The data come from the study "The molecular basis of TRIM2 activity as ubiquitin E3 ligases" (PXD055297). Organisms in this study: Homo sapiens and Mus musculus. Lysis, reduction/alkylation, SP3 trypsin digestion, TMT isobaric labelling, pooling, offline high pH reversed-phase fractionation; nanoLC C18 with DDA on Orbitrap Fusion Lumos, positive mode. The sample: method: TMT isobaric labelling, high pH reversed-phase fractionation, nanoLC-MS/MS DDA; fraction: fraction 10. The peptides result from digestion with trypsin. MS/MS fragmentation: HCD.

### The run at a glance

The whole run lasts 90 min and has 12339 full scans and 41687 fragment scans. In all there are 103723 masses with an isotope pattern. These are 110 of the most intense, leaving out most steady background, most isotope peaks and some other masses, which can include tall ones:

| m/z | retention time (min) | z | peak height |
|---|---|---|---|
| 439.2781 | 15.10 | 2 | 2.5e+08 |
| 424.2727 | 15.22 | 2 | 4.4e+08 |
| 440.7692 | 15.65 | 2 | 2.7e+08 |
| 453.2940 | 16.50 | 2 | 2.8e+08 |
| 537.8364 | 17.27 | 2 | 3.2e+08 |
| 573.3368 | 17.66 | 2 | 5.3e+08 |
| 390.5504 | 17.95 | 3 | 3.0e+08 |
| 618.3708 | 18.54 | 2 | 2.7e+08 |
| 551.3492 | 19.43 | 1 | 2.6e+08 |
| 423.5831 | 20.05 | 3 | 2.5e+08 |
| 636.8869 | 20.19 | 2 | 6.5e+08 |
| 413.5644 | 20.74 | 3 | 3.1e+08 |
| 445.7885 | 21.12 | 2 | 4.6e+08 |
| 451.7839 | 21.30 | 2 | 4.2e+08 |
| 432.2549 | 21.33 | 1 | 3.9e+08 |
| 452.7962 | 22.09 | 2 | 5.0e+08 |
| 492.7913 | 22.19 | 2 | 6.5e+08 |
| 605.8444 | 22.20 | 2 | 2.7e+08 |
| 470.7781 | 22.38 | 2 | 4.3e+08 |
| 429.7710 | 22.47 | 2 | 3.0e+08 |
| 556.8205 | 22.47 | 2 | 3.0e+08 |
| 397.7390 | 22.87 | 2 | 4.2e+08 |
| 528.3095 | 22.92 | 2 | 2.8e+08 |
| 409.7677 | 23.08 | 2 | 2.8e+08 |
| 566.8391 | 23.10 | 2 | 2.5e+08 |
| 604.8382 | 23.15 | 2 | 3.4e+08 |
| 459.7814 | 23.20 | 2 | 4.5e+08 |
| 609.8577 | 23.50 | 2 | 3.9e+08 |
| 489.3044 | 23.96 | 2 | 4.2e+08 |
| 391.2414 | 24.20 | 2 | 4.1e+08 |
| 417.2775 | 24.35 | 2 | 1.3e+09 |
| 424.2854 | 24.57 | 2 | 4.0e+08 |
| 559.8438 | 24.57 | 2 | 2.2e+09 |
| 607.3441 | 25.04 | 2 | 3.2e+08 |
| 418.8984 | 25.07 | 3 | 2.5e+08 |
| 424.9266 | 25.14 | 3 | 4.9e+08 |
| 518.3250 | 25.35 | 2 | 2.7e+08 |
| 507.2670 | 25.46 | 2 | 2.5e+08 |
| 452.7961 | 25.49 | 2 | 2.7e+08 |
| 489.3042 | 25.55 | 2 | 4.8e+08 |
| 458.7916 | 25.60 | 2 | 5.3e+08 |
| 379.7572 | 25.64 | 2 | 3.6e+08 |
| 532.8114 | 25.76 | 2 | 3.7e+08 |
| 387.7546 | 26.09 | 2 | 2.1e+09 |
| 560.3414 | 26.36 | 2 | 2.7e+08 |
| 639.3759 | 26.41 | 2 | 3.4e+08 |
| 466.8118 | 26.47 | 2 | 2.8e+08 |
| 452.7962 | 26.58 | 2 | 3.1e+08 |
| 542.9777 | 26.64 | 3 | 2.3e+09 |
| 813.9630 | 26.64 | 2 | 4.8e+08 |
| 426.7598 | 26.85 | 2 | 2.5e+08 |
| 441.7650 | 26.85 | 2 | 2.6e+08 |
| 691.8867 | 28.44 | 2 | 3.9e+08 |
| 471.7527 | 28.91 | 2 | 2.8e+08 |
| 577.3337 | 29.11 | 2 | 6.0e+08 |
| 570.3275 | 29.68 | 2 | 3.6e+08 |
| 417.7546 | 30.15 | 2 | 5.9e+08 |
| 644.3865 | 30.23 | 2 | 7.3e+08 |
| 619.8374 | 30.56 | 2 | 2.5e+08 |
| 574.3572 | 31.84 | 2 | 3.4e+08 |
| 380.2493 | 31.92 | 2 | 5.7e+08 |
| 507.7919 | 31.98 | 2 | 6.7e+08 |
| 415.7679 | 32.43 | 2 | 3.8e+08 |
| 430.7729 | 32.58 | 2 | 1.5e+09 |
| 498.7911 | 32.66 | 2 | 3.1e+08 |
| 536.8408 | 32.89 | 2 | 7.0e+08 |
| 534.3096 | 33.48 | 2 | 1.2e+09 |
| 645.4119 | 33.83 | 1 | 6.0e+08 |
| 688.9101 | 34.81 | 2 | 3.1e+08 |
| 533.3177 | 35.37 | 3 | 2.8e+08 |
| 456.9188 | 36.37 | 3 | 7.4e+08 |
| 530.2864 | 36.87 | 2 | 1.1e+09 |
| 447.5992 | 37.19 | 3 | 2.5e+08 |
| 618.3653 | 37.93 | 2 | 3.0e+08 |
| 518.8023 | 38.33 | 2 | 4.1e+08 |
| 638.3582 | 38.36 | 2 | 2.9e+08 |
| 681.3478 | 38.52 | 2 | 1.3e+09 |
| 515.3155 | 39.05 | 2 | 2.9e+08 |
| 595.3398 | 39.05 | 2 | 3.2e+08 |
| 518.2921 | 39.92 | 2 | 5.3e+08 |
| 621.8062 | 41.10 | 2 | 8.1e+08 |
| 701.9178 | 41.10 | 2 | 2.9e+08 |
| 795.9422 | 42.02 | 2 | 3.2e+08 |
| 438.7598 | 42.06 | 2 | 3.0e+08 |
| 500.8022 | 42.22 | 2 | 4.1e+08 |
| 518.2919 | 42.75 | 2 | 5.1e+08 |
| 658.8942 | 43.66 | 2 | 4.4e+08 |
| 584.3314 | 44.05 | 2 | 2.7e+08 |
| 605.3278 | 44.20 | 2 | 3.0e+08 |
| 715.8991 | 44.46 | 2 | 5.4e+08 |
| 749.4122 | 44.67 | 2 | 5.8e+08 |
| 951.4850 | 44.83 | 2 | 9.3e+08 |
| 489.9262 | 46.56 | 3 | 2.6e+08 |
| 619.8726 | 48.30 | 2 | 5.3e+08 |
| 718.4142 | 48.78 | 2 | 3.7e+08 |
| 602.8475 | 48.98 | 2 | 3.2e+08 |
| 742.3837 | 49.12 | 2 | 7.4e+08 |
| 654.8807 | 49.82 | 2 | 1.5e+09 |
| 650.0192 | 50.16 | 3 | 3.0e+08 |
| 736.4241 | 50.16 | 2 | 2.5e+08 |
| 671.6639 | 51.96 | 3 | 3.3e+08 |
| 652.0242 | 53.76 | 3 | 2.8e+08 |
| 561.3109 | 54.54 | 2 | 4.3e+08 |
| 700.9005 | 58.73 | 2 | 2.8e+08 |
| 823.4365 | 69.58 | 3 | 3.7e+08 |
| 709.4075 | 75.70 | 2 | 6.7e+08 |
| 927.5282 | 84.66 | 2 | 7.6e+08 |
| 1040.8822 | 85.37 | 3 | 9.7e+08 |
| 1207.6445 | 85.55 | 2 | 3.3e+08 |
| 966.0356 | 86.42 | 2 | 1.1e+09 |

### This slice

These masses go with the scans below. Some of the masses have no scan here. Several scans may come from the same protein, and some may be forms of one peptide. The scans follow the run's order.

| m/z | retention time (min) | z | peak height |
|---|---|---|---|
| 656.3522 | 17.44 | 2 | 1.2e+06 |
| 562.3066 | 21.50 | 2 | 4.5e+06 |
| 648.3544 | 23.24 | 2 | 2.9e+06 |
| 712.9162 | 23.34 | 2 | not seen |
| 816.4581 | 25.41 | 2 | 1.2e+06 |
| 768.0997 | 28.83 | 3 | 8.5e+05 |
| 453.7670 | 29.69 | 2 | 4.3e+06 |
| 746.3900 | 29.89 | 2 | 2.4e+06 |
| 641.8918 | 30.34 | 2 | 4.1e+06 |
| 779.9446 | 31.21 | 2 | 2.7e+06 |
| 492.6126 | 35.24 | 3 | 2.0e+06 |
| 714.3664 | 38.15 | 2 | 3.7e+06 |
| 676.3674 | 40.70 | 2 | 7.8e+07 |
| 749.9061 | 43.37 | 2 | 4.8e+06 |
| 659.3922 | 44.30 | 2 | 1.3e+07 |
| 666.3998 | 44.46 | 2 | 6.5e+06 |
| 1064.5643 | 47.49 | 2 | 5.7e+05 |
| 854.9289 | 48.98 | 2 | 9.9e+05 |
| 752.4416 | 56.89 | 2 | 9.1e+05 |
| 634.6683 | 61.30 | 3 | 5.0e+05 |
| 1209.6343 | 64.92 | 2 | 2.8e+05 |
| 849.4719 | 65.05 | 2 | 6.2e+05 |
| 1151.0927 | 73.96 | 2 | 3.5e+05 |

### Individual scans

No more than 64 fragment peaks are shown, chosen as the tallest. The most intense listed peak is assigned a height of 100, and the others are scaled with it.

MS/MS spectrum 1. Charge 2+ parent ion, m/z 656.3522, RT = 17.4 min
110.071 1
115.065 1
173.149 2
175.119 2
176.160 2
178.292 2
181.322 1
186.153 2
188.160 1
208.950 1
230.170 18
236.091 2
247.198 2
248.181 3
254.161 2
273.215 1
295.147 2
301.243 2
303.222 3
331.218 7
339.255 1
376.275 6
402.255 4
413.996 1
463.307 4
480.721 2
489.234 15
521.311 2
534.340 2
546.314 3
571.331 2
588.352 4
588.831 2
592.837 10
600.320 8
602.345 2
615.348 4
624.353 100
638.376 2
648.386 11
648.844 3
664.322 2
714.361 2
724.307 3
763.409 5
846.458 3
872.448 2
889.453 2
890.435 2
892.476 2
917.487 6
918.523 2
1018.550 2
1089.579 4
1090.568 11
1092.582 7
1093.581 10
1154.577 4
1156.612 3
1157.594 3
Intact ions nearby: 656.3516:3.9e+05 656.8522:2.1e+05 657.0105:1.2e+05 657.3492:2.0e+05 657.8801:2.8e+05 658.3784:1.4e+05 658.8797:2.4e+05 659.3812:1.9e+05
Marked peaks:
624.353  prec-CH4SO(2+)
230.170  tag ion
648.386  y(4)
600.320  b(4)-CH4SO
331.218  b(1)
917.487  y(7)-CH4SO
376.275  y(1)
763.409  y(5)
463.307  y(2)
402.255  b(2)
303.222  a(1)
714.361  b(5)-CH4SO
534.340  y(3)
664.322  b(4)
Candidate: (tmt)-TAM(ox)DNASK(tmt)
Conf.: probable, 90%
Competing matches: none close
Source protein: ATP synthase F(1) complex subunit gamma, mitochondrial (Atp5f1c, Q91VR2)

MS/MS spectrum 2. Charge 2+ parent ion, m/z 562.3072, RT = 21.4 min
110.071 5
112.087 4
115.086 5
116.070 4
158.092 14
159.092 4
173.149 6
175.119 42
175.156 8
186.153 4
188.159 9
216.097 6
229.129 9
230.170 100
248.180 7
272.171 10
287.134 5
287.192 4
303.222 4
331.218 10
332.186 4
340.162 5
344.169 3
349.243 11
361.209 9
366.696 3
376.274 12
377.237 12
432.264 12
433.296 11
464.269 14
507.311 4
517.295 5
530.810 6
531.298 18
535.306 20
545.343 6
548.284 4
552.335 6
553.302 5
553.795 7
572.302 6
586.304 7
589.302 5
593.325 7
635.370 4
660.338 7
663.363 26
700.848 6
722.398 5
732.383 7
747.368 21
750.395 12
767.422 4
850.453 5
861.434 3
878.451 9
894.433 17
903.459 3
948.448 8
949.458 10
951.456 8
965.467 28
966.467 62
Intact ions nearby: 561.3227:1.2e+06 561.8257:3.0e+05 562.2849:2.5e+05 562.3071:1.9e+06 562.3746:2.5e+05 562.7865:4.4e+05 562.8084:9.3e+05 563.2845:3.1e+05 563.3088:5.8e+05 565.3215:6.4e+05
Marked peaks:
230.170  tag ion
175.119  y(1)
663.363  b(4)
747.368  y(7)
535.306  b(3)
464.269  b(2)
158.092  y(1)-NH3
750.395  b(5)
377.237  b(1)
349.243  a(1)
229.129  y(2)-NH3
878.451  b(6)
660.338  y(6)
732.383  b(5)-H2O
553.795  prec-NH3(2+)
850.453  a(6)
722.398  a(5)
517.295  b(3)-H2O
287.134  SAQ internal
589.302  y(5)
553.302  prec-H2O(2+)
507.311  a(3)
635.370  a(4)
112.087  imm. R-NH3
861.434  b(6)-NH3
Candidate: (tmt)-FSAQSQAR
Conf.: secure, 99%
Competing matches: none close
Source protein: Peroxisomal membrane protein 11B (Pex11b, Q9Z210)

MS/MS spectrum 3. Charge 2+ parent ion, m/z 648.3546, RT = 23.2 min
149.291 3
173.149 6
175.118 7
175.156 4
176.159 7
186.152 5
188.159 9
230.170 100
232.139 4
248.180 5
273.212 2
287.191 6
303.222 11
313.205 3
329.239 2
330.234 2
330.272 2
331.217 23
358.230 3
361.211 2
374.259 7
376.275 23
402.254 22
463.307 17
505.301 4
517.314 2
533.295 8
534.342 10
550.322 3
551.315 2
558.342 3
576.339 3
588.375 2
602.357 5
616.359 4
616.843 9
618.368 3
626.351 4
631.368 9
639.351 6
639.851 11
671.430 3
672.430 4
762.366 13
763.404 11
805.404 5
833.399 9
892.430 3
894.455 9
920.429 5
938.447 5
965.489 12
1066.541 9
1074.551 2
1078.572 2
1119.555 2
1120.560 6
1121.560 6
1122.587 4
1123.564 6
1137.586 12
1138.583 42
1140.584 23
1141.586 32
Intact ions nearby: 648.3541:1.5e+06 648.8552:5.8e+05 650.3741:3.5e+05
Compared with scan 1, the neutral mass is about 16.00 Da lighter. Recurring here: scan 1's b(1), b(2), y(1), y(2), y(3) and y(5).
Marked peaks:
230.170  tag ion
331.217  b(1)
376.275  y(1)
402.254  b(2)
463.307  y(2)
762.366  b(5)
965.489  y(7)
303.222  a(1)
763.404  y(5)
534.342  y(3)
833.399  b(6)
894.455  y(6)
533.295  b(3)
374.259  a(2)
639.351  prec-H2O(2+)
920.429  b(7)
805.404  a(6)
505.301  a(3)
517.314  y(3)-NH3
Candidate: (tmt)-TAMDNASK(tmt)
Conf.: secure, 98%
Competing matches: none close
Source protein: ATP synthase F(1) complex subunit gamma, mitochondrial (Atp5f1c, Q91VR2)

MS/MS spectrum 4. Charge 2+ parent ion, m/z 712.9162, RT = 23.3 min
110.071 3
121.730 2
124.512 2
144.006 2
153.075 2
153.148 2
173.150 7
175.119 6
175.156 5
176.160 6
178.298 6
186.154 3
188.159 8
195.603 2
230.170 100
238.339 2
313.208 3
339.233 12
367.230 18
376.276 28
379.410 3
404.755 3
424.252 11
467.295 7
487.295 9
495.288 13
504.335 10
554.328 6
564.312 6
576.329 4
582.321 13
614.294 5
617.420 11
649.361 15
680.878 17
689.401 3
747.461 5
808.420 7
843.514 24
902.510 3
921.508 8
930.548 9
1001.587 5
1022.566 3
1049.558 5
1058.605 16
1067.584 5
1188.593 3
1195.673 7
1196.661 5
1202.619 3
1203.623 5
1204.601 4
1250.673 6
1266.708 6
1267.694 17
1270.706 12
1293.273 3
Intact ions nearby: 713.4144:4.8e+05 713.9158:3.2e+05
Marked peaks:
230.170  tag ion
376.276  y(1)
843.514  y(5)
367.230  b(1)
1058.605  y(8)
582.321  b(4)
495.288  b(3)
339.233  a(1)
617.420  y(3)
424.252  b(2)
504.335  y(2)
930.548  y(6)
921.508  b(7)
808.420  b(6)
467.295  a(3)
564.312  b(4)-H2O
554.328  a(4)
1049.558  b(8)
1001.587  y(7)
110.071  imm. H
Candidate: (tmt)-HGASPELQK(tmt)
Conf.: secure, 99%
Competing matches: none close
Source protein: Peroxisomal membrane protein 11B (Pex11b, Q9Z210)

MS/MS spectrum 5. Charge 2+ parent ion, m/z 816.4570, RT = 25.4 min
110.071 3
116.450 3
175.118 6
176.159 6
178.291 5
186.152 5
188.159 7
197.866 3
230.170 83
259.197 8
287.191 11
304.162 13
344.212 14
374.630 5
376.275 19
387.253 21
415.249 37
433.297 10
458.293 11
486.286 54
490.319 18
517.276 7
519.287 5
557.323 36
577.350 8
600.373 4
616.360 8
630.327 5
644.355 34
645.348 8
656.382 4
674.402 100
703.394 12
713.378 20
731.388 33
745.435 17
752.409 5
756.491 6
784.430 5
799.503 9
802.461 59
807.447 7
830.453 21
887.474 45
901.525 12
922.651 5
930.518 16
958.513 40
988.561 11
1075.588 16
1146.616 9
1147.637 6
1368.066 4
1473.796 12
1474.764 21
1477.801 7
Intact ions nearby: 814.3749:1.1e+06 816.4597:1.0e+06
Marked peaks:
674.402  y(5)
230.170  tag ion
802.461  y(7)
486.286  b(4)
887.474  b(9)
958.513  b(10)
415.249  b(3)
557.323  b(5)
644.355  b(6)
731.388  b(7)
830.453  b(8)
387.253  a(3)
713.378  b(7)-H2O
376.275  y(1)
490.319  y(3)
745.435  y(6)
930.518  a(10)
1075.588  y(10)
344.212  b(2)
703.394  a(7)
901.525  y(8)
287.191  b(1)
988.561  y(9)
458.293  a(4)
433.297  y(2)
577.350  y(4)
259.197  a(1)
616.360  a(6)
807.447  prec-H2O(2+)
Candidate: (tmt)-GGAAASSVGAPSGGK(tmt)
Conf.: secure, 99%
Competing matches: none close
Source protein: Atrophin-1 (Atn1, O35126)

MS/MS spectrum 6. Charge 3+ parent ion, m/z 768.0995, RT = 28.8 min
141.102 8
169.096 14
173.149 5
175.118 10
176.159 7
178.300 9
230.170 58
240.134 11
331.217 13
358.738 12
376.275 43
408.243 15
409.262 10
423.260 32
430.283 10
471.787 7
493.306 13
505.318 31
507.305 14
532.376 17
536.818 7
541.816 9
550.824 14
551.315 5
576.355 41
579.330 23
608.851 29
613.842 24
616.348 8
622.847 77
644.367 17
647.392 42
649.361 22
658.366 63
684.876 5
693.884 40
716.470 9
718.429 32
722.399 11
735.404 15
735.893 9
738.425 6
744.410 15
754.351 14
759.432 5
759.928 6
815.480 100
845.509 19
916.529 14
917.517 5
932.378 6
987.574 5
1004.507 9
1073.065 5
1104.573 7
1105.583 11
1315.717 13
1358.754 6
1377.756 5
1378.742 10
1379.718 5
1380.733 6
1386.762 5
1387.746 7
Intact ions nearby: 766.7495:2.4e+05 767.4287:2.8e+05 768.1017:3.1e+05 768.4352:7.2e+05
Marked peaks:
815.480  y(6)
622.847  b(8)(2+)
658.366  b(9)(2+)
230.170  tag ion
376.275  y(1)
647.392  y(4)
576.355  y(3)
693.884  b(10)(2+)
423.260  b(3)(2+)
718.429  y(5)
505.318  y(2)
613.842  b(8)-H2O(2+)
579.330  b(7)(2+)
649.361  b(9)-H2O(2+)
845.509  b(3)
735.404  b(11)-H2O(2+)
408.243  y(6)(2+)
744.410  b(11)(2+)
169.096  PA internal
550.824  b(6)(2+)
916.529  y(7)
507.305  b(5)(2+)
1315.717  b(9)
358.738  b(2)(2+)
240.134  PAA internal
716.470  b(2)
735.893  b(11)-NH3(2+)
541.816  b(6)-H2O(2+)
141.102  PA-CO internal
471.787  b(4)(2+)
684.876  b(10)-H2O(2+)
987.574  y(8)
1386.762  b(10)
Candidate: (tmt)-K(tmt)EEPASGSAATPAAAEK(tmt)
Conf.: secure, 99%
Competing matches: none close
Source protein: Myristoylated alanine-rich C-kinase substrate (Marcks, P26645)

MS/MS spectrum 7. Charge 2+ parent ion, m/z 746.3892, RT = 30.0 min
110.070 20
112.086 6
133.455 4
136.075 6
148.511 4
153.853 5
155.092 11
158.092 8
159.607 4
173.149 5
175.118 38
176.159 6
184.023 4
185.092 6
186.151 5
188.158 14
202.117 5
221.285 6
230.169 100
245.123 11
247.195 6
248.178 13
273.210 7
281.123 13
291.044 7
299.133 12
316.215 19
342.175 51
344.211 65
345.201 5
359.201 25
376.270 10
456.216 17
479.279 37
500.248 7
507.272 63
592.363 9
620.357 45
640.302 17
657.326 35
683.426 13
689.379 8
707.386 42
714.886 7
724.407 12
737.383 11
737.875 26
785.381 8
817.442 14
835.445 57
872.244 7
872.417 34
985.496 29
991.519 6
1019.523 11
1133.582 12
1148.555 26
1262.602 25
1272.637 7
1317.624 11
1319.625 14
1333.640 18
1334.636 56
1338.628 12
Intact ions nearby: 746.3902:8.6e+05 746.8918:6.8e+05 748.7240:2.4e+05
Marked peaks:
230.169  tag ion
344.211  b(1)
507.272  b(2)
835.445  b(5)
342.175  y(3)-NH3
620.357  b(3)
707.386  b(4)
175.118  y(1)
479.279  a(2)
657.326  y(6)
872.417  y(8)
985.496  y(9)
1148.555  y(10)
737.875  prec-NH3(2+)
359.201  y(3)
316.215  a(1)
456.216  y(4)-NH3
640.302  y(6)-NH3
817.442  b(5)-H2O
281.123  PSN-H2O internal
1133.582  b(8)
299.133  PSN internal
737.383  prec-H2O(2+)
245.123  y(2)-NH3
1019.523  b(7)
592.363  a(3)
158.092  y(1)-NH3
785.381  y(7)
689.379  b(4)-H2O
136.075  imm. Y
185.092  PS internal
112.086  imm. R-NH3
Candidate: (tmt)-NYLSQPSNPSR
Conf.: secure, 99%
Competing matches: none close
Source protein: Endothelial lipase (Lipg, Q9WVG5)

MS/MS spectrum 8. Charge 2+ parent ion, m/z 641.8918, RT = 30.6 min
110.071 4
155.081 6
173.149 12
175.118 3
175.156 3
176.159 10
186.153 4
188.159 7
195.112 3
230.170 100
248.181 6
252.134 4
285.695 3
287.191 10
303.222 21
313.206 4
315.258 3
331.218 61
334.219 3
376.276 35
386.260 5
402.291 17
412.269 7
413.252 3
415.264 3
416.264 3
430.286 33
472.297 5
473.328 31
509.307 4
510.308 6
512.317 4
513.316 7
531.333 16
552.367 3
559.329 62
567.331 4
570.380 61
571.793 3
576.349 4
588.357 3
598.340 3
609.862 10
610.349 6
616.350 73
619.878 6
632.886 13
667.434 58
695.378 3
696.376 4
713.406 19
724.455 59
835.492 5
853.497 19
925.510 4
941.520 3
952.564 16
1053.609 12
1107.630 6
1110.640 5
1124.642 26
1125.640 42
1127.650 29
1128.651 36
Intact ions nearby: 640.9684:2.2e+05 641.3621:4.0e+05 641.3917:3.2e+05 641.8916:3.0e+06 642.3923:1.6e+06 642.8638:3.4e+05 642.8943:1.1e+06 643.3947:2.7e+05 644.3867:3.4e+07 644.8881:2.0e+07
Marked peaks:
230.170  tag ion
616.350  b(4)
559.329  b(3)
570.380  y(3)
331.218  b(1)
724.455  y(5)
667.434  y(4)
376.276  y(1)
430.286  b(2)
473.328  y(2)
303.222  a(1)
713.406  b(5)
853.497  y(6)
402.291  a(2)
531.333  a(3)
952.564  y(7)
632.886  prec-H2O(2+)
155.081  GP internal
835.492  y(6)-H2O
252.134  GPP internal
334.219  y(4)(2+)
588.357  a(4)
195.112  PP internal
598.340  b(4)-H2O
552.367  y(3)-H2O
Candidate: (tmt)-TVEGPPPK(tmt)
Conf.: secure, 99%
Competing matches: none close
Source protein: Small nuclear ribonucleoprotein-associated protein B (Snrpb, P27048) (or a close relative)

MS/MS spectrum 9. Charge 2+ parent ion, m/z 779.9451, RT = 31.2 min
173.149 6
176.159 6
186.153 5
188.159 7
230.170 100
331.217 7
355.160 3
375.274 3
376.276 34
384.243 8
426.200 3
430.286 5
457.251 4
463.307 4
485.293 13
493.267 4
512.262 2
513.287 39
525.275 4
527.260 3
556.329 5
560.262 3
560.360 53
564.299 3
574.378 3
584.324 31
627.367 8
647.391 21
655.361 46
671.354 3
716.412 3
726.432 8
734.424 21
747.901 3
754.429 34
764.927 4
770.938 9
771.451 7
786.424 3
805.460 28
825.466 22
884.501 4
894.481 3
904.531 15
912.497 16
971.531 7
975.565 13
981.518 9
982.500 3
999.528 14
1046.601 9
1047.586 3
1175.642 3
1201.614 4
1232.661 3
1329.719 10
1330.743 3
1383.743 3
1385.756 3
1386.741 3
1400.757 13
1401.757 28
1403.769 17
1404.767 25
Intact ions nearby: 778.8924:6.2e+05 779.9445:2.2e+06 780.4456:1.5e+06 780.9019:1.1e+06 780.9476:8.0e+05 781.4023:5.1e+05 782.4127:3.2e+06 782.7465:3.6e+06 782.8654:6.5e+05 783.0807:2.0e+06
Marked peaks:
230.170  tag ion
560.360  y(3)
655.361  b(5)
513.287  b(3)
754.429  b(6)
376.276  y(1)
584.324  b(4)
805.460  y(6)
825.466  b(7)
647.391  y(4)
734.424  y(5)
912.497  b(8)
904.531  y(7)
999.528  b(9)
975.565  y(8)
485.293  a(3)
770.938  prec-H2O(2+)
981.518  b(9)-H2O
1046.601  y(9)
726.432  a(6)
627.367  a(5)
384.243  b(2)
971.531  a(9)
556.329  a(4)
463.307  y(2)
884.501  a(8)
1175.642  y(10)
716.412  y(5)-H2O
1232.661  y(11)
894.481  b(8)-H2O
Candidate: (tmt)-PGEAAVASSPSK(tmt)
Conf.: secure, 99%
Competing matches: none close
Source protein: Myristoylated alanine-rich C-kinase substrate (Marcks, P26645)

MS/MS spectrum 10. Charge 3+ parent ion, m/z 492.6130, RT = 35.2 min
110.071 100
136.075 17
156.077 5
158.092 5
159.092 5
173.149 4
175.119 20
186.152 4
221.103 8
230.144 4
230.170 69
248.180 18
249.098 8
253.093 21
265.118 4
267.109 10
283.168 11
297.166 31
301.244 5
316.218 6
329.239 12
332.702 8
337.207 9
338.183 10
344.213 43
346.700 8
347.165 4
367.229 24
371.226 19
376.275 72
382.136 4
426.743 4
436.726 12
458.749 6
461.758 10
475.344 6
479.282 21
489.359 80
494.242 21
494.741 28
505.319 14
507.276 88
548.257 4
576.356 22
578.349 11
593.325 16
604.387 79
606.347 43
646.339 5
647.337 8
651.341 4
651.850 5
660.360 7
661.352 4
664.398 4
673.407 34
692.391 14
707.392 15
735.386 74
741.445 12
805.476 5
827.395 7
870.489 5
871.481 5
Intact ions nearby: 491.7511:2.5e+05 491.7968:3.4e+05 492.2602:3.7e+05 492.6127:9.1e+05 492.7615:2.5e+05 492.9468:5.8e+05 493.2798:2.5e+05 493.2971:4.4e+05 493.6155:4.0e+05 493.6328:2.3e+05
Marked peaks:
110.071  imm. H
507.276  b(2)
489.359  y(2)
604.387  y(3)
735.386  b(4)
376.275  y(1)
230.170  tag ion
606.347  b(3)
344.213  b(1)
479.282  a(2)
253.093  HD internal
494.242  b(6)(2+)
371.226  y(4)(2+)
136.075  imm. Y
707.392  a(4)
741.445  y(4)
436.726  b(5)(2+)
578.349  a(3)
267.109  EH internal
249.098  EH-H2O internal
316.218  a(1)
870.489  y(5)
426.743  y(5)-H2O(2+)
382.136  EHD internal
Candidate: (tmt)-NYVEHDLK(tmt)
Conf.: secure, 99%
Competing matches: none close
Source protein: Cyclin-dependent kinase 11B (Cdk11b, P24788) (or a close relative)

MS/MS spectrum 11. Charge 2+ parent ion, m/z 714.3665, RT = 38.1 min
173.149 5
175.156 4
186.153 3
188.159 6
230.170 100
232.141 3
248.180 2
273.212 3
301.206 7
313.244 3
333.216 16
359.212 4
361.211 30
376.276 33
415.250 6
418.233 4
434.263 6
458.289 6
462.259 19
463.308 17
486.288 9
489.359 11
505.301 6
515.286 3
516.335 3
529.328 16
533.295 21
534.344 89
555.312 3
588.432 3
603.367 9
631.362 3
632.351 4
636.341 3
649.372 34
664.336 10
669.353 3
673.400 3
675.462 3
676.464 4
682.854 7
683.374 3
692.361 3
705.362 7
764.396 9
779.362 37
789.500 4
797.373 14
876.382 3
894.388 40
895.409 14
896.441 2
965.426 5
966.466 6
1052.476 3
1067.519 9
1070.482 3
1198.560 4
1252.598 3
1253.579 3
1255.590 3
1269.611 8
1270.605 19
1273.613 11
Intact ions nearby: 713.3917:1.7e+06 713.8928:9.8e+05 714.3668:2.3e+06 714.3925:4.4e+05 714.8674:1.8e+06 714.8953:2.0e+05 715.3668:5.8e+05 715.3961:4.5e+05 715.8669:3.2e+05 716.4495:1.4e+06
Relative to scan 3, the neutral mass is about 132.02 Da heavier. Recurring here: that scan's y(1), y(2) and y(3). Moved by the same mass: scan 3's b(5) to 894.388 (b(6) here), b(6) to 965.426 (b(7) here).
Marked peaks:
230.170  tag ion
534.344  y(3)
894.388  b(6)
779.362  b(5)
649.372  y(4)
376.276  y(1)
361.211  b(1)
533.295  b(3)
462.259  b(2)
463.308  y(2)
333.216  a(1)
664.336  b(4)
764.396  y(5)
1067.519  y(8)
705.362  prec-H2O(2+)
505.301  a(3)
434.263  a(2)
965.426  b(7)
632.351  y(4)-NH3
516.335  y(3)-H2O
631.362  y(4)-H2O
636.341  a(4)
515.286  b(3)-H2O
876.382  b(6)-H2O
Candidate: (tmt)-MTAMDN(deam)ASK(tmt)
Conf.: secure, 99%
Competing matches: none close
Source protein: ATP synthase F(1) complex subunit gamma, mitochondrial (Atp5f1c, Q91VR2)

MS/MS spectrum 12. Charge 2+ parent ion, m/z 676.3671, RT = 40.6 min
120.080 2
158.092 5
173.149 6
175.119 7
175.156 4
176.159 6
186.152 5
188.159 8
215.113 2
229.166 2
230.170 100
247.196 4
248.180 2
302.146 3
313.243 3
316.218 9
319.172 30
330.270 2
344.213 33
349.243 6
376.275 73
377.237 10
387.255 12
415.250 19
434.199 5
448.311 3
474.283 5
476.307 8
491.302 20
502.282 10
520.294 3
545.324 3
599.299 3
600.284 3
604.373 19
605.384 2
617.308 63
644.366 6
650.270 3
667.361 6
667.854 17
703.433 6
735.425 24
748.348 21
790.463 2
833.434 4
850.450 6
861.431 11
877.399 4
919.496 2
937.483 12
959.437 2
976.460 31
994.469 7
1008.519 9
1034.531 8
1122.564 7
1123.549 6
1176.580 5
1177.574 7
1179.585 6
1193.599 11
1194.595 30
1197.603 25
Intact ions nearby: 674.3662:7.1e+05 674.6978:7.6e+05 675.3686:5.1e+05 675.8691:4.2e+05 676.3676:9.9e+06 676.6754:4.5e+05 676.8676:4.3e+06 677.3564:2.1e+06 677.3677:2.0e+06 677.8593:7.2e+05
Marked peaks:
230.170  tag ion
376.275  y(1)
617.308  b(4)
344.213  b(1)
976.460  b(7)
735.425  y(4)
748.348  b(5)
491.302  y(2)
415.250  b(2)
667.854  prec-NH3(2+)
387.255  a(2)
937.483  y(6)
861.431  b(6)
502.282  b(3)
316.218  a(1)
1008.519  y(7)
850.450  y(5)
667.361  prec-H2O(2+)
474.283  a(3)
833.434  y(5)-NH3
600.284  b(4)-NH3
599.299  b(4)-H2O
959.437  b(7)-NH3
Candidate: (tmt)-NASDMIDK(tmt)
Conf.: secure, 99%
Competing matches: none close
Source protein: ATP synthase F(1) complex subunit gamma, mitochondrial (Atp5f1c, Q91VR2)

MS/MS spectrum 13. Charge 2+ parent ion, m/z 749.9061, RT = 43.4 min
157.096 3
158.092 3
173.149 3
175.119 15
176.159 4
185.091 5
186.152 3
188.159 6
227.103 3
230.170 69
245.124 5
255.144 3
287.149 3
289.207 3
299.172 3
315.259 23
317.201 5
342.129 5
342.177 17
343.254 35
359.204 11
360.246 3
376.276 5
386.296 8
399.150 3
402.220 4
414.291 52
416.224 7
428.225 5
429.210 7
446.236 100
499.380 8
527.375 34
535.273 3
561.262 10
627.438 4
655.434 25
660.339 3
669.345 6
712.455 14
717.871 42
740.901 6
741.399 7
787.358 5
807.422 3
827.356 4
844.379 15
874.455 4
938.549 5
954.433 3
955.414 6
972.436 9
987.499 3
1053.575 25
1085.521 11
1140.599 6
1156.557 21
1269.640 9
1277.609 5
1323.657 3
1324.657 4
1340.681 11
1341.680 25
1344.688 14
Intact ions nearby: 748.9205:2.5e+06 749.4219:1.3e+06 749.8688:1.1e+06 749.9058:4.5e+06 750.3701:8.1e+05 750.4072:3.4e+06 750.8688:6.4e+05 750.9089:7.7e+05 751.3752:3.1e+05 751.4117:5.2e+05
Marked peaks:
446.236  y(4)
230.170  tag ion
414.291  b(2)
343.254  b(1)
527.375  b(3)
1053.575  b(8)
655.434  b(4)
315.259  a(1)
1156.557  y(11)
342.177  y(3)-NH3
844.379  y(8)
175.119  y(1)
712.455  b(5)
1085.521  y(10)
359.204  y(3)
561.262  y(5)
972.436  y(9)
499.380  a(3)
386.296  a(2)
741.399  prec-NH3(2+)
429.210  y(4)-NH3
740.901  prec-H2O(2+)
955.414  y(9)-NH3
1140.599  b(9)
428.225  y(4)-H2O
342.129  PED internal
787.358  y(7)
185.091  SP internal
938.549  b(7)
245.124  y(2)-NH3
627.438  a(4)
827.356  y(8)-NH3
954.433  y(9)-H2O
399.150  GPED internal
158.092  y(1)-NH3
227.103  PE internal
299.172  IQG internal
157.096  SP-CO internal
Candidate: (tmt)-LAIQGPEDSPSR
Conf.: secure, 99%
Competing matches: none close
Source protein: Myeloid leukemia factor 2 (Mlf2, Q99KX1)

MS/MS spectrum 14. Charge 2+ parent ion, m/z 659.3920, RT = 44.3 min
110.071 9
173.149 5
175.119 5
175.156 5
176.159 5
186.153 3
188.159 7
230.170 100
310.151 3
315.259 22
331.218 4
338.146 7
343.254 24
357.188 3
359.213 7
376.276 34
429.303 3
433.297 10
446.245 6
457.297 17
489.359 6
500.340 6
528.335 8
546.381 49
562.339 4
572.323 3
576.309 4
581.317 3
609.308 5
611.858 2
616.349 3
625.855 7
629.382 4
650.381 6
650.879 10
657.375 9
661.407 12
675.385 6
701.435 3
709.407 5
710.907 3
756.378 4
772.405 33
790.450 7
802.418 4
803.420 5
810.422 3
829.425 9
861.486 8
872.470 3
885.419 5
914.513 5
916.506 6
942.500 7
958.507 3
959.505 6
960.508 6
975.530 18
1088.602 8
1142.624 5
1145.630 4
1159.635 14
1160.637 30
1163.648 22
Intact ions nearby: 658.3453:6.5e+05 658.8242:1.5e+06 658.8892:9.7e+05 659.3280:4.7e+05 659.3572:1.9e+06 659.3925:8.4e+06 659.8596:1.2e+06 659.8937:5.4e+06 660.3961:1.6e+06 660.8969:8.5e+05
Marked peaks:
230.170  tag ion
546.381  y(3)
376.276  y(1)
772.405  b(5)
343.254  b(1)
315.259  a(1)
975.530  y(7)
457.297  b(2)
661.407  y(4)
650.879  prec-NH3(2+)
829.425  b(6)
657.375  b(4)
861.486  y(6)
528.335  b(3)
790.450  y(5)
650.381  prec-H2O(2+)
500.340  a(3)
489.359  y(2)
629.382  a(4)
429.303  a(2)
958.507  y(7)-NH3
Candidate: (tmt)-INAEDGLK(tmt)
Conf.: secure, 99%
Competing matches: none close
Source protein: Cyclin-dependent kinase 11B (Cdk11b, P24788)

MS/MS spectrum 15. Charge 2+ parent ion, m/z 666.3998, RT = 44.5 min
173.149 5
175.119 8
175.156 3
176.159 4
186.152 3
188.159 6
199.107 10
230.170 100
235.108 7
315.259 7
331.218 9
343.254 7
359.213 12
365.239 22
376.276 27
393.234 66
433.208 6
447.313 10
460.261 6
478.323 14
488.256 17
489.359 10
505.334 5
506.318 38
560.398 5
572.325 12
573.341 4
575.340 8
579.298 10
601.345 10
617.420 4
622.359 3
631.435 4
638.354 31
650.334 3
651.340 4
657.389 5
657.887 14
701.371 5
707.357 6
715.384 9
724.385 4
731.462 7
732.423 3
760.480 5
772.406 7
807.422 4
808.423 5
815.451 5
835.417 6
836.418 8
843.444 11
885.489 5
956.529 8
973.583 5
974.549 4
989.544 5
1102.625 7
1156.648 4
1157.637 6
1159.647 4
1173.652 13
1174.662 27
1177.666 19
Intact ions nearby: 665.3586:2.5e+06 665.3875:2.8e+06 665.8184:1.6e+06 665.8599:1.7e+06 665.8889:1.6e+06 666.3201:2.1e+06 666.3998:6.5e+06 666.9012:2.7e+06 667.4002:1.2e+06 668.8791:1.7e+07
Marked peaks:
230.170  tag ion
376.276  y(1)
657.887  prec-NH3(2+)
572.325  b(3)
447.313  y(2)
956.529  b(7)
772.406  b(5)
315.259  a(1)
343.254  b(1)
760.480  y(5)
885.489  b(6)
989.544  y(7)
701.371  b(4)
560.398  y(3)
631.435  y(4)
Candidate: (tmt)-LNDEAIAK(tmt)
Conf.: secure, 98%
Competing matches: none close
Source protein: Replication factor C subunit 1 (Rfc1, P35601)

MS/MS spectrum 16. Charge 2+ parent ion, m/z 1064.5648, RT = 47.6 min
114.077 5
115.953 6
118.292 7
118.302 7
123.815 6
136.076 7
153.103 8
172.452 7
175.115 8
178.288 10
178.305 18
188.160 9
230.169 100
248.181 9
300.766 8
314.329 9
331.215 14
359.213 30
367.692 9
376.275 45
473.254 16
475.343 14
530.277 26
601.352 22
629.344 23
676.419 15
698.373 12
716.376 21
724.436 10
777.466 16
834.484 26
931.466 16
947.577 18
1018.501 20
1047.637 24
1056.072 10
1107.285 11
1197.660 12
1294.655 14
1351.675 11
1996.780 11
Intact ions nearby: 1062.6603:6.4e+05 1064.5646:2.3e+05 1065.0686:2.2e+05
Marked peaks:
230.169  tag ion
376.275  y(1)
359.213  b(1)
834.484  y(6)
530.277  b(3)
629.344  b(4)
601.352  a(4)
716.376  b(5)
1018.501  b(8)
947.577  y(7)
777.466  y(5)
473.254  b(2)
931.466  b(7)
676.419  y(4)
1294.655  b(10)
331.215  a(1)
475.343  y(2)
698.373  b(5)-H2O
1197.660  y(9)
1351.675  b(11)
136.076  imm. Y
Candidate: (tmt)-ENGVSTNSYLGTSNVK(tmt)
Conf.: secure, 99%
Competing matches: none close
Source protein: Replication factor C subunit 1 (Rfc1, P35601)

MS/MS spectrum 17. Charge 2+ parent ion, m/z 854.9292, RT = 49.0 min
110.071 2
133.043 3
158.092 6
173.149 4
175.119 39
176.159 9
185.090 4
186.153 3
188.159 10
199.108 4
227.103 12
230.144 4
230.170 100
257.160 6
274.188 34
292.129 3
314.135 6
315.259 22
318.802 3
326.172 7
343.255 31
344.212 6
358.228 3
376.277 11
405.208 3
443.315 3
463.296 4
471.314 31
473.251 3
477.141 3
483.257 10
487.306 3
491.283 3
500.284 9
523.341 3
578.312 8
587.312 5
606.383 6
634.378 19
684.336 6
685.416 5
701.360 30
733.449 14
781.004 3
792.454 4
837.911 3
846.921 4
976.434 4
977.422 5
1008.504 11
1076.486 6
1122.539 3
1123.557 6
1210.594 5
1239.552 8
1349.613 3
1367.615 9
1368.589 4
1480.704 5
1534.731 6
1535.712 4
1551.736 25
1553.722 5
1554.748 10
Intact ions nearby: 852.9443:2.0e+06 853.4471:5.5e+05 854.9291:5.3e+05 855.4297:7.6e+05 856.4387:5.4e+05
Marked peaks:
230.170  tag ion
175.119  y(1)
274.188  y(2)
343.255  b(1)
471.314  b(2)
701.360  y(6)
315.259  a(1)
634.378  b(3)
733.449  b(4)
227.103  PE internal
1008.504  b(6)
483.257  y(4)-NH3
500.284  y(4)
326.172  PEV internal
257.160  y(2)-NH3
606.383  a(3)
1534.731  b(11)
158.092  y(1)-NH3
684.336  y(6)-NH3
314.135  SPE internal
587.312  y(5)
199.108  PE-CO internal
477.141  C(cam)DNS internal
1122.539  b(7)
292.129  QY internal
443.315  a(2)
133.043  imm. C(cam)
Candidate: (tmt)-LQYVC(cam)DNSPEVR
Conf.: secure, 99%
Competing matches: none close
Source protein: Importin-5 (Ipo5, Q8BKC5)

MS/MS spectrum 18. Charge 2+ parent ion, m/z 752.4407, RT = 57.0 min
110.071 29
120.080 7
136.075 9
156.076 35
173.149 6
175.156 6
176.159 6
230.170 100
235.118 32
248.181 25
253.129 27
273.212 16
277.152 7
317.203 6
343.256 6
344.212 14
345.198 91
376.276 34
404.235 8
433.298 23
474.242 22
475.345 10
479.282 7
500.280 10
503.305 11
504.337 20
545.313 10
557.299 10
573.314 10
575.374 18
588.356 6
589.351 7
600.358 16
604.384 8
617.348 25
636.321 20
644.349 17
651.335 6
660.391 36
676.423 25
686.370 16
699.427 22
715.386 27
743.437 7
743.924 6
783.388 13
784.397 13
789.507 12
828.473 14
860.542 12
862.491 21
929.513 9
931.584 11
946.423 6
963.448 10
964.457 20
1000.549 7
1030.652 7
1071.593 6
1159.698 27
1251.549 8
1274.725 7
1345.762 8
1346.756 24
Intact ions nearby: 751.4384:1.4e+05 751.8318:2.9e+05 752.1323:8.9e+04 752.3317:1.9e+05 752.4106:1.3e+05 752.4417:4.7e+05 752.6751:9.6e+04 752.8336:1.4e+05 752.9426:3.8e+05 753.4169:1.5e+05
Marked peaks:
230.170  tag ion
345.198  b(1)
376.276  y(1)
1159.698  y(10)
715.386  b(5)
676.423  y(5)
433.298  y(2)
474.242  b(2)
504.337  y(3)
575.374  y(4)
644.349  b(4)
828.473  b(6)
789.507  y(6)
860.542  y(7)
931.584  y(8)
573.314  b(3)
545.313  a(3)
929.513  b(7)
1000.549  b(8)
743.437  prec-H2O(2+)
1030.652  y(9)
1071.593  b(9)
743.924  prec-NH3(2+)
317.203  a(1)
Candidate: (tmt)-N(deam)EVAALTAAGK(tmt)
Conf.: secure, 99%
Competing matches: none close
Source protein: ATP synthase F(1) complex subunit gamma, mitochondrial (Atp5f1c, Q91VR2)

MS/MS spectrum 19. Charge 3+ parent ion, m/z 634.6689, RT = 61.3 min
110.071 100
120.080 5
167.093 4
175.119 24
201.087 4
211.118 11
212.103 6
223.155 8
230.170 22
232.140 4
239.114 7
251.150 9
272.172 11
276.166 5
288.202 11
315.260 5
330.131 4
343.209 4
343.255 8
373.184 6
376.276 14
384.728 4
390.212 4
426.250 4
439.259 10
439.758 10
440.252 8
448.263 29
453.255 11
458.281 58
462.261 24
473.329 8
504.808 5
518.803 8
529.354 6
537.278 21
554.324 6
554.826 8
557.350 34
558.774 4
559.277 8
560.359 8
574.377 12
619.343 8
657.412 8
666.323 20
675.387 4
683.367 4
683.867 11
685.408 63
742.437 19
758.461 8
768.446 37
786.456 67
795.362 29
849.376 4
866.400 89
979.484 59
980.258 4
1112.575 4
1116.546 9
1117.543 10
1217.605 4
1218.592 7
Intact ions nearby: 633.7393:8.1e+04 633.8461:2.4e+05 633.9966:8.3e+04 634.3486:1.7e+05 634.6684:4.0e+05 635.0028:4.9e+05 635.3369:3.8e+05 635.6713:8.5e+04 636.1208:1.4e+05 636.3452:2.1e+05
Marked peaks:
110.071  imm. H
866.400  y(7)
786.456  b(5)
685.408  b(4)
979.484  y(8)
458.281  b(2)
768.446  b(5)-H2O
557.350  b(3)
795.362  y(6)
462.261  b(6)(2+)
175.119  y(1)
230.170  tag ion
537.278  y(4)
666.323  y(5)
211.118  TH-CO internal
453.255  b(6)-H2O(2+)
1117.543  y(9) isotope
251.150  HL internal
1116.546  y(9)
758.461  a(5)
657.412  a(4)
343.255  b(1)
223.155  HL-CO internal
554.826  b(8)(2+) isotope
518.803  b(7)(2+)
239.114  TH internal
373.184  y(3)-NH3
529.354  a(3)
554.324  b(8)(2+)
120.080  imm. F
315.260  a(1)
276.166  y(2)
683.367  b(10)(2+)
849.376  y(7)-NH3
390.212  y(3)
330.131  AEE internal
558.774  y(9)(2+)
201.087  AE internal
Candidate: (tmt)-IDVQTHLAEEFNTR
Conf.: secure, 99%
Competing matches: none close
Source protein: E3 ubiquitin-protein ligase NEDD4 (Nedd4, P46935)

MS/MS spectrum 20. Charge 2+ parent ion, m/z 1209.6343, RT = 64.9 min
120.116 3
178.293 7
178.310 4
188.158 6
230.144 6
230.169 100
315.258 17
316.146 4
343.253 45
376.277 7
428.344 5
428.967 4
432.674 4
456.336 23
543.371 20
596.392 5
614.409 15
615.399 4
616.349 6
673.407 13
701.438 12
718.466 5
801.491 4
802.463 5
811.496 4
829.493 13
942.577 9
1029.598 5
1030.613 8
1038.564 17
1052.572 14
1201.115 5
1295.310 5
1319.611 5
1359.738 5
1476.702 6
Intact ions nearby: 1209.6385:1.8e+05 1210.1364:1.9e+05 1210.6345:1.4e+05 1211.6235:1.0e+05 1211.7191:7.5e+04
Marked peaks:
230.169  tag ion
343.253  b(1)
456.336  b(2)
543.371  b(3)
315.258  a(1)
614.409  b(4)
829.493  b(6)
673.407  y(4)
701.438  b(5)
942.577  b(7)
1476.702  y(11)
616.349  EEK(tmt) internal
1201.115  prec-NH3(2+)
596.392  b(4)-H2O
802.463  y(5)
428.344  a(2)
1029.598  b(8)
316.146  y(3)
811.496  b(6)-H2O
Candidate: (tmt)-LLSASQLSAEEEEEK(tmt)PAE
Conf.: secure, 99%
Competing matches: none close
Source protein: Homeobox protein Hox-B6 (Hoxb6, P09023)

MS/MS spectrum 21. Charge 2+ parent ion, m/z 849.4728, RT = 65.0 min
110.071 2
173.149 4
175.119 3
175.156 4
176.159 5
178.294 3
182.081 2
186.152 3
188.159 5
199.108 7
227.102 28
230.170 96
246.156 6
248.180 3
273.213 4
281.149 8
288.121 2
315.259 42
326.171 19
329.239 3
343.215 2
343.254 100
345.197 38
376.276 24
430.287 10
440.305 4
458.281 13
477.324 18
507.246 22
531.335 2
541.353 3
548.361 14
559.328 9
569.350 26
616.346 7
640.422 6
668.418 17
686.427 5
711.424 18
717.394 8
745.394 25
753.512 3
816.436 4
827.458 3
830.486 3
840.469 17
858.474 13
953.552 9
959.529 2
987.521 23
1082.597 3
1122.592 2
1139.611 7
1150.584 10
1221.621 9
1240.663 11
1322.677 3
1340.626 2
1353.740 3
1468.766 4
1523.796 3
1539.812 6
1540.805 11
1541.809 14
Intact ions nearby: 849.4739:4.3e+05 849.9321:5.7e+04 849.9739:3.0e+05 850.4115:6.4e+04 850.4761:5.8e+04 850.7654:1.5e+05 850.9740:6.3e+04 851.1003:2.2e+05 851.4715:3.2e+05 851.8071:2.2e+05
Marked peaks:
230.170  tag ion
345.197  b(1)
745.394  b(5)
376.276  y(1)
987.521  b(7)
477.324  y(2)
711.424  y(4)
840.469  y(5)
548.361  y(3)
458.281  b(2)
858.474  b(6)
1240.663  y(9)
430.287  a(2)
1150.584  b(8)
1221.621  b(9)
953.552  y(6)
559.328  b(3)
717.394  a(5)
1139.611  y(8)
616.346  b(4)
1353.740  y(10)
1322.677  b(10)
1082.597  y(7)
830.486  a(6)
531.335  a(3)
288.121  TGE internal
959.529  a(7)
1122.592  y(8)-NH3
Candidate: (tmt)-DITGELEYATK(tmt)
Conf.: probable, 85%
Competing matches: (tmt)-DLTGELEYATK(tmt) [outside chance, 15%]
Source protein: PITH domain-containing protein 1 (Pithd1, Q8BWR2)

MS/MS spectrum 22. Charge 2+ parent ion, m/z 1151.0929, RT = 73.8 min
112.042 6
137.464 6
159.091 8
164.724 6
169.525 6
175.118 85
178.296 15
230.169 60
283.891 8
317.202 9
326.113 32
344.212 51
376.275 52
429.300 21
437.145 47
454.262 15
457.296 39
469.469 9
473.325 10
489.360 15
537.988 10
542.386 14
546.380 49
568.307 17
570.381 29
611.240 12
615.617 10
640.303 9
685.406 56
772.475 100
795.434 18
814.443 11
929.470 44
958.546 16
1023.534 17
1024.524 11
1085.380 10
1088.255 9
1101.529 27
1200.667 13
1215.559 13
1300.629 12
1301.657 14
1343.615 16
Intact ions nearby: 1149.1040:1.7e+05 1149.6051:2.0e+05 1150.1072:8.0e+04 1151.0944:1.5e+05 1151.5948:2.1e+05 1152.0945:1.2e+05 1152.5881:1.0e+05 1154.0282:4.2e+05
Marked peaks:
772.475  y(5)
230.169  tag ion
685.406  b(4)
376.275  y(1)
344.212  b(1)
546.380  y(3)
929.470  b(6)
457.296  b(2)
570.381  b(3)
1101.529  b(8)
429.300  a(2)
958.546  y(6)
1343.615  b(10)
489.360  y(2)
542.386  a(3)
1200.667  y(8)
1215.559  b(9)
814.443  b(5)
159.091  imm. W
Candidate: (tmt)-NLIDEDGN(deam)NQWPEGLK(tmt)
Conf.: probable, 95%
Competing matches: none close
Source protein: Importin-5 (Ipo5, Q8BKC5)

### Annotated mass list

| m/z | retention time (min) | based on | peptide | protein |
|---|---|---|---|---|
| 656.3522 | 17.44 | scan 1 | (tmt)-TAM(ox)DNASK(tmt) | Atp5f1c |
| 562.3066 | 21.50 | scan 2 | (tmt)-FSAQSQAR | Pex11b |
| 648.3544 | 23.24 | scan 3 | (tmt)-TAMDNASK(tmt) | Atp5f1c |
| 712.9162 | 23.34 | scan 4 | (tmt)-HGASPELQK(tmt) | Pex11b |
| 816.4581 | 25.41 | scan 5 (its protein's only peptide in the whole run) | (tmt)-GGAAASSVGAPSGGK(tmt) | Atn1 (rests on one peptide) |
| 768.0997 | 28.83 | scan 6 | (tmt)-K(tmt)EEPASGSAATPAAAEK(tmt) | Marcks |
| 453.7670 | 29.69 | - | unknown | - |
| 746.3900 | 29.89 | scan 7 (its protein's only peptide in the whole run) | (tmt)-NYLSQPSNPSR | Lipg (rests on one peptide) |
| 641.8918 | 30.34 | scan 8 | (tmt)-TVEGPPPK(tmt) | Snrpb (or a close relative) |
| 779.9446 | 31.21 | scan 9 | (tmt)-PGEAAVASSPSK(tmt) | Marcks |
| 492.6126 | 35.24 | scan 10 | (tmt)-NYVEHDLK(tmt) | Cdk11b (or a close relative) |
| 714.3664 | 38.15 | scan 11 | (tmt)-MTAMDN(deam)ASK(tmt) | Atp5f1c |
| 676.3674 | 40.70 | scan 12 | (tmt)-NASDMIDK(tmt) | Atp5f1c |
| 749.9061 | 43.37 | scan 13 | (tmt)-LAIQGPEDSPSR | Mlf2 |
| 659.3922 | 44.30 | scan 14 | (tmt)-INAEDGLK(tmt) | Cdk11b |
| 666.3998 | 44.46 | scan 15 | (tmt)-LNDEAIAK(tmt) | Rfc1 |
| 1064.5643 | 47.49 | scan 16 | (tmt)-ENGVSTNSYLGTSNVK(tmt) | Rfc1 |
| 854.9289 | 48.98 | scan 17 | (tmt)-LQYVC(cam)DNSPEVR | Ipo5 |
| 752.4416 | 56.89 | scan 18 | (tmt)-N(deam)EVAALTAAGK(tmt) | Atp5f1c |
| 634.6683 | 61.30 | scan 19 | (tmt)-IDVQTHLAEEFNTR | Nedd4 |
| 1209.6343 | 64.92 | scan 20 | (tmt)-LLSASQLSAEEEEEK(tmt)PAE | Hoxb6 |
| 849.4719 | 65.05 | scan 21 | (tmt)-DITGELEYATK(tmt) | Pithd1 |
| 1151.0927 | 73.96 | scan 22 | (tmt)-NLIDEDGN(deam)NQWPEGLK(tmt) | Ipo5 |

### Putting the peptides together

- Scans 1, 3, 11, 12 and 18: 4 peptides of ATP synthase F(1) complex subunit gamma, mitochondrial (Atp5f1c, Q91VR2). These scans cover residues 116-126 and 254-270 of its 298 residues.
- Scans 2 and 4: 2 peptides of Peroxisomal membrane protein 11B (Pex11b, Q9Z210). These scans cover residues 7-14 and 35-43 of its 259 residues.
- Scans 6 and 9: 2 peptides of Myristoylated alanine-rich C-kinase substrate (Marcks, P26645). These scans cover residues 19-30 and 69-85 of its 309 residues.
- Scans 10 and 14: 2 peptides of Cyclin-dependent kinase 11B (Cdk11b, P24788). These scans cover residues 506-513 and 701-708 of its 784 residues. 1 of the peptides could also come from a close relative.
- Scans 15 and 16: 2 peptides of Replication factor C subunit 1 (Rfc1, P35601). These scans cover residues 126-141 and 197-204 of its 1131 residues.
- Scans 17 and 22: 2 peptides of Importin-5 (Ipo5, Q8BKC5). These scans cover residues 119-134 and 911-922 of its 1097 residues.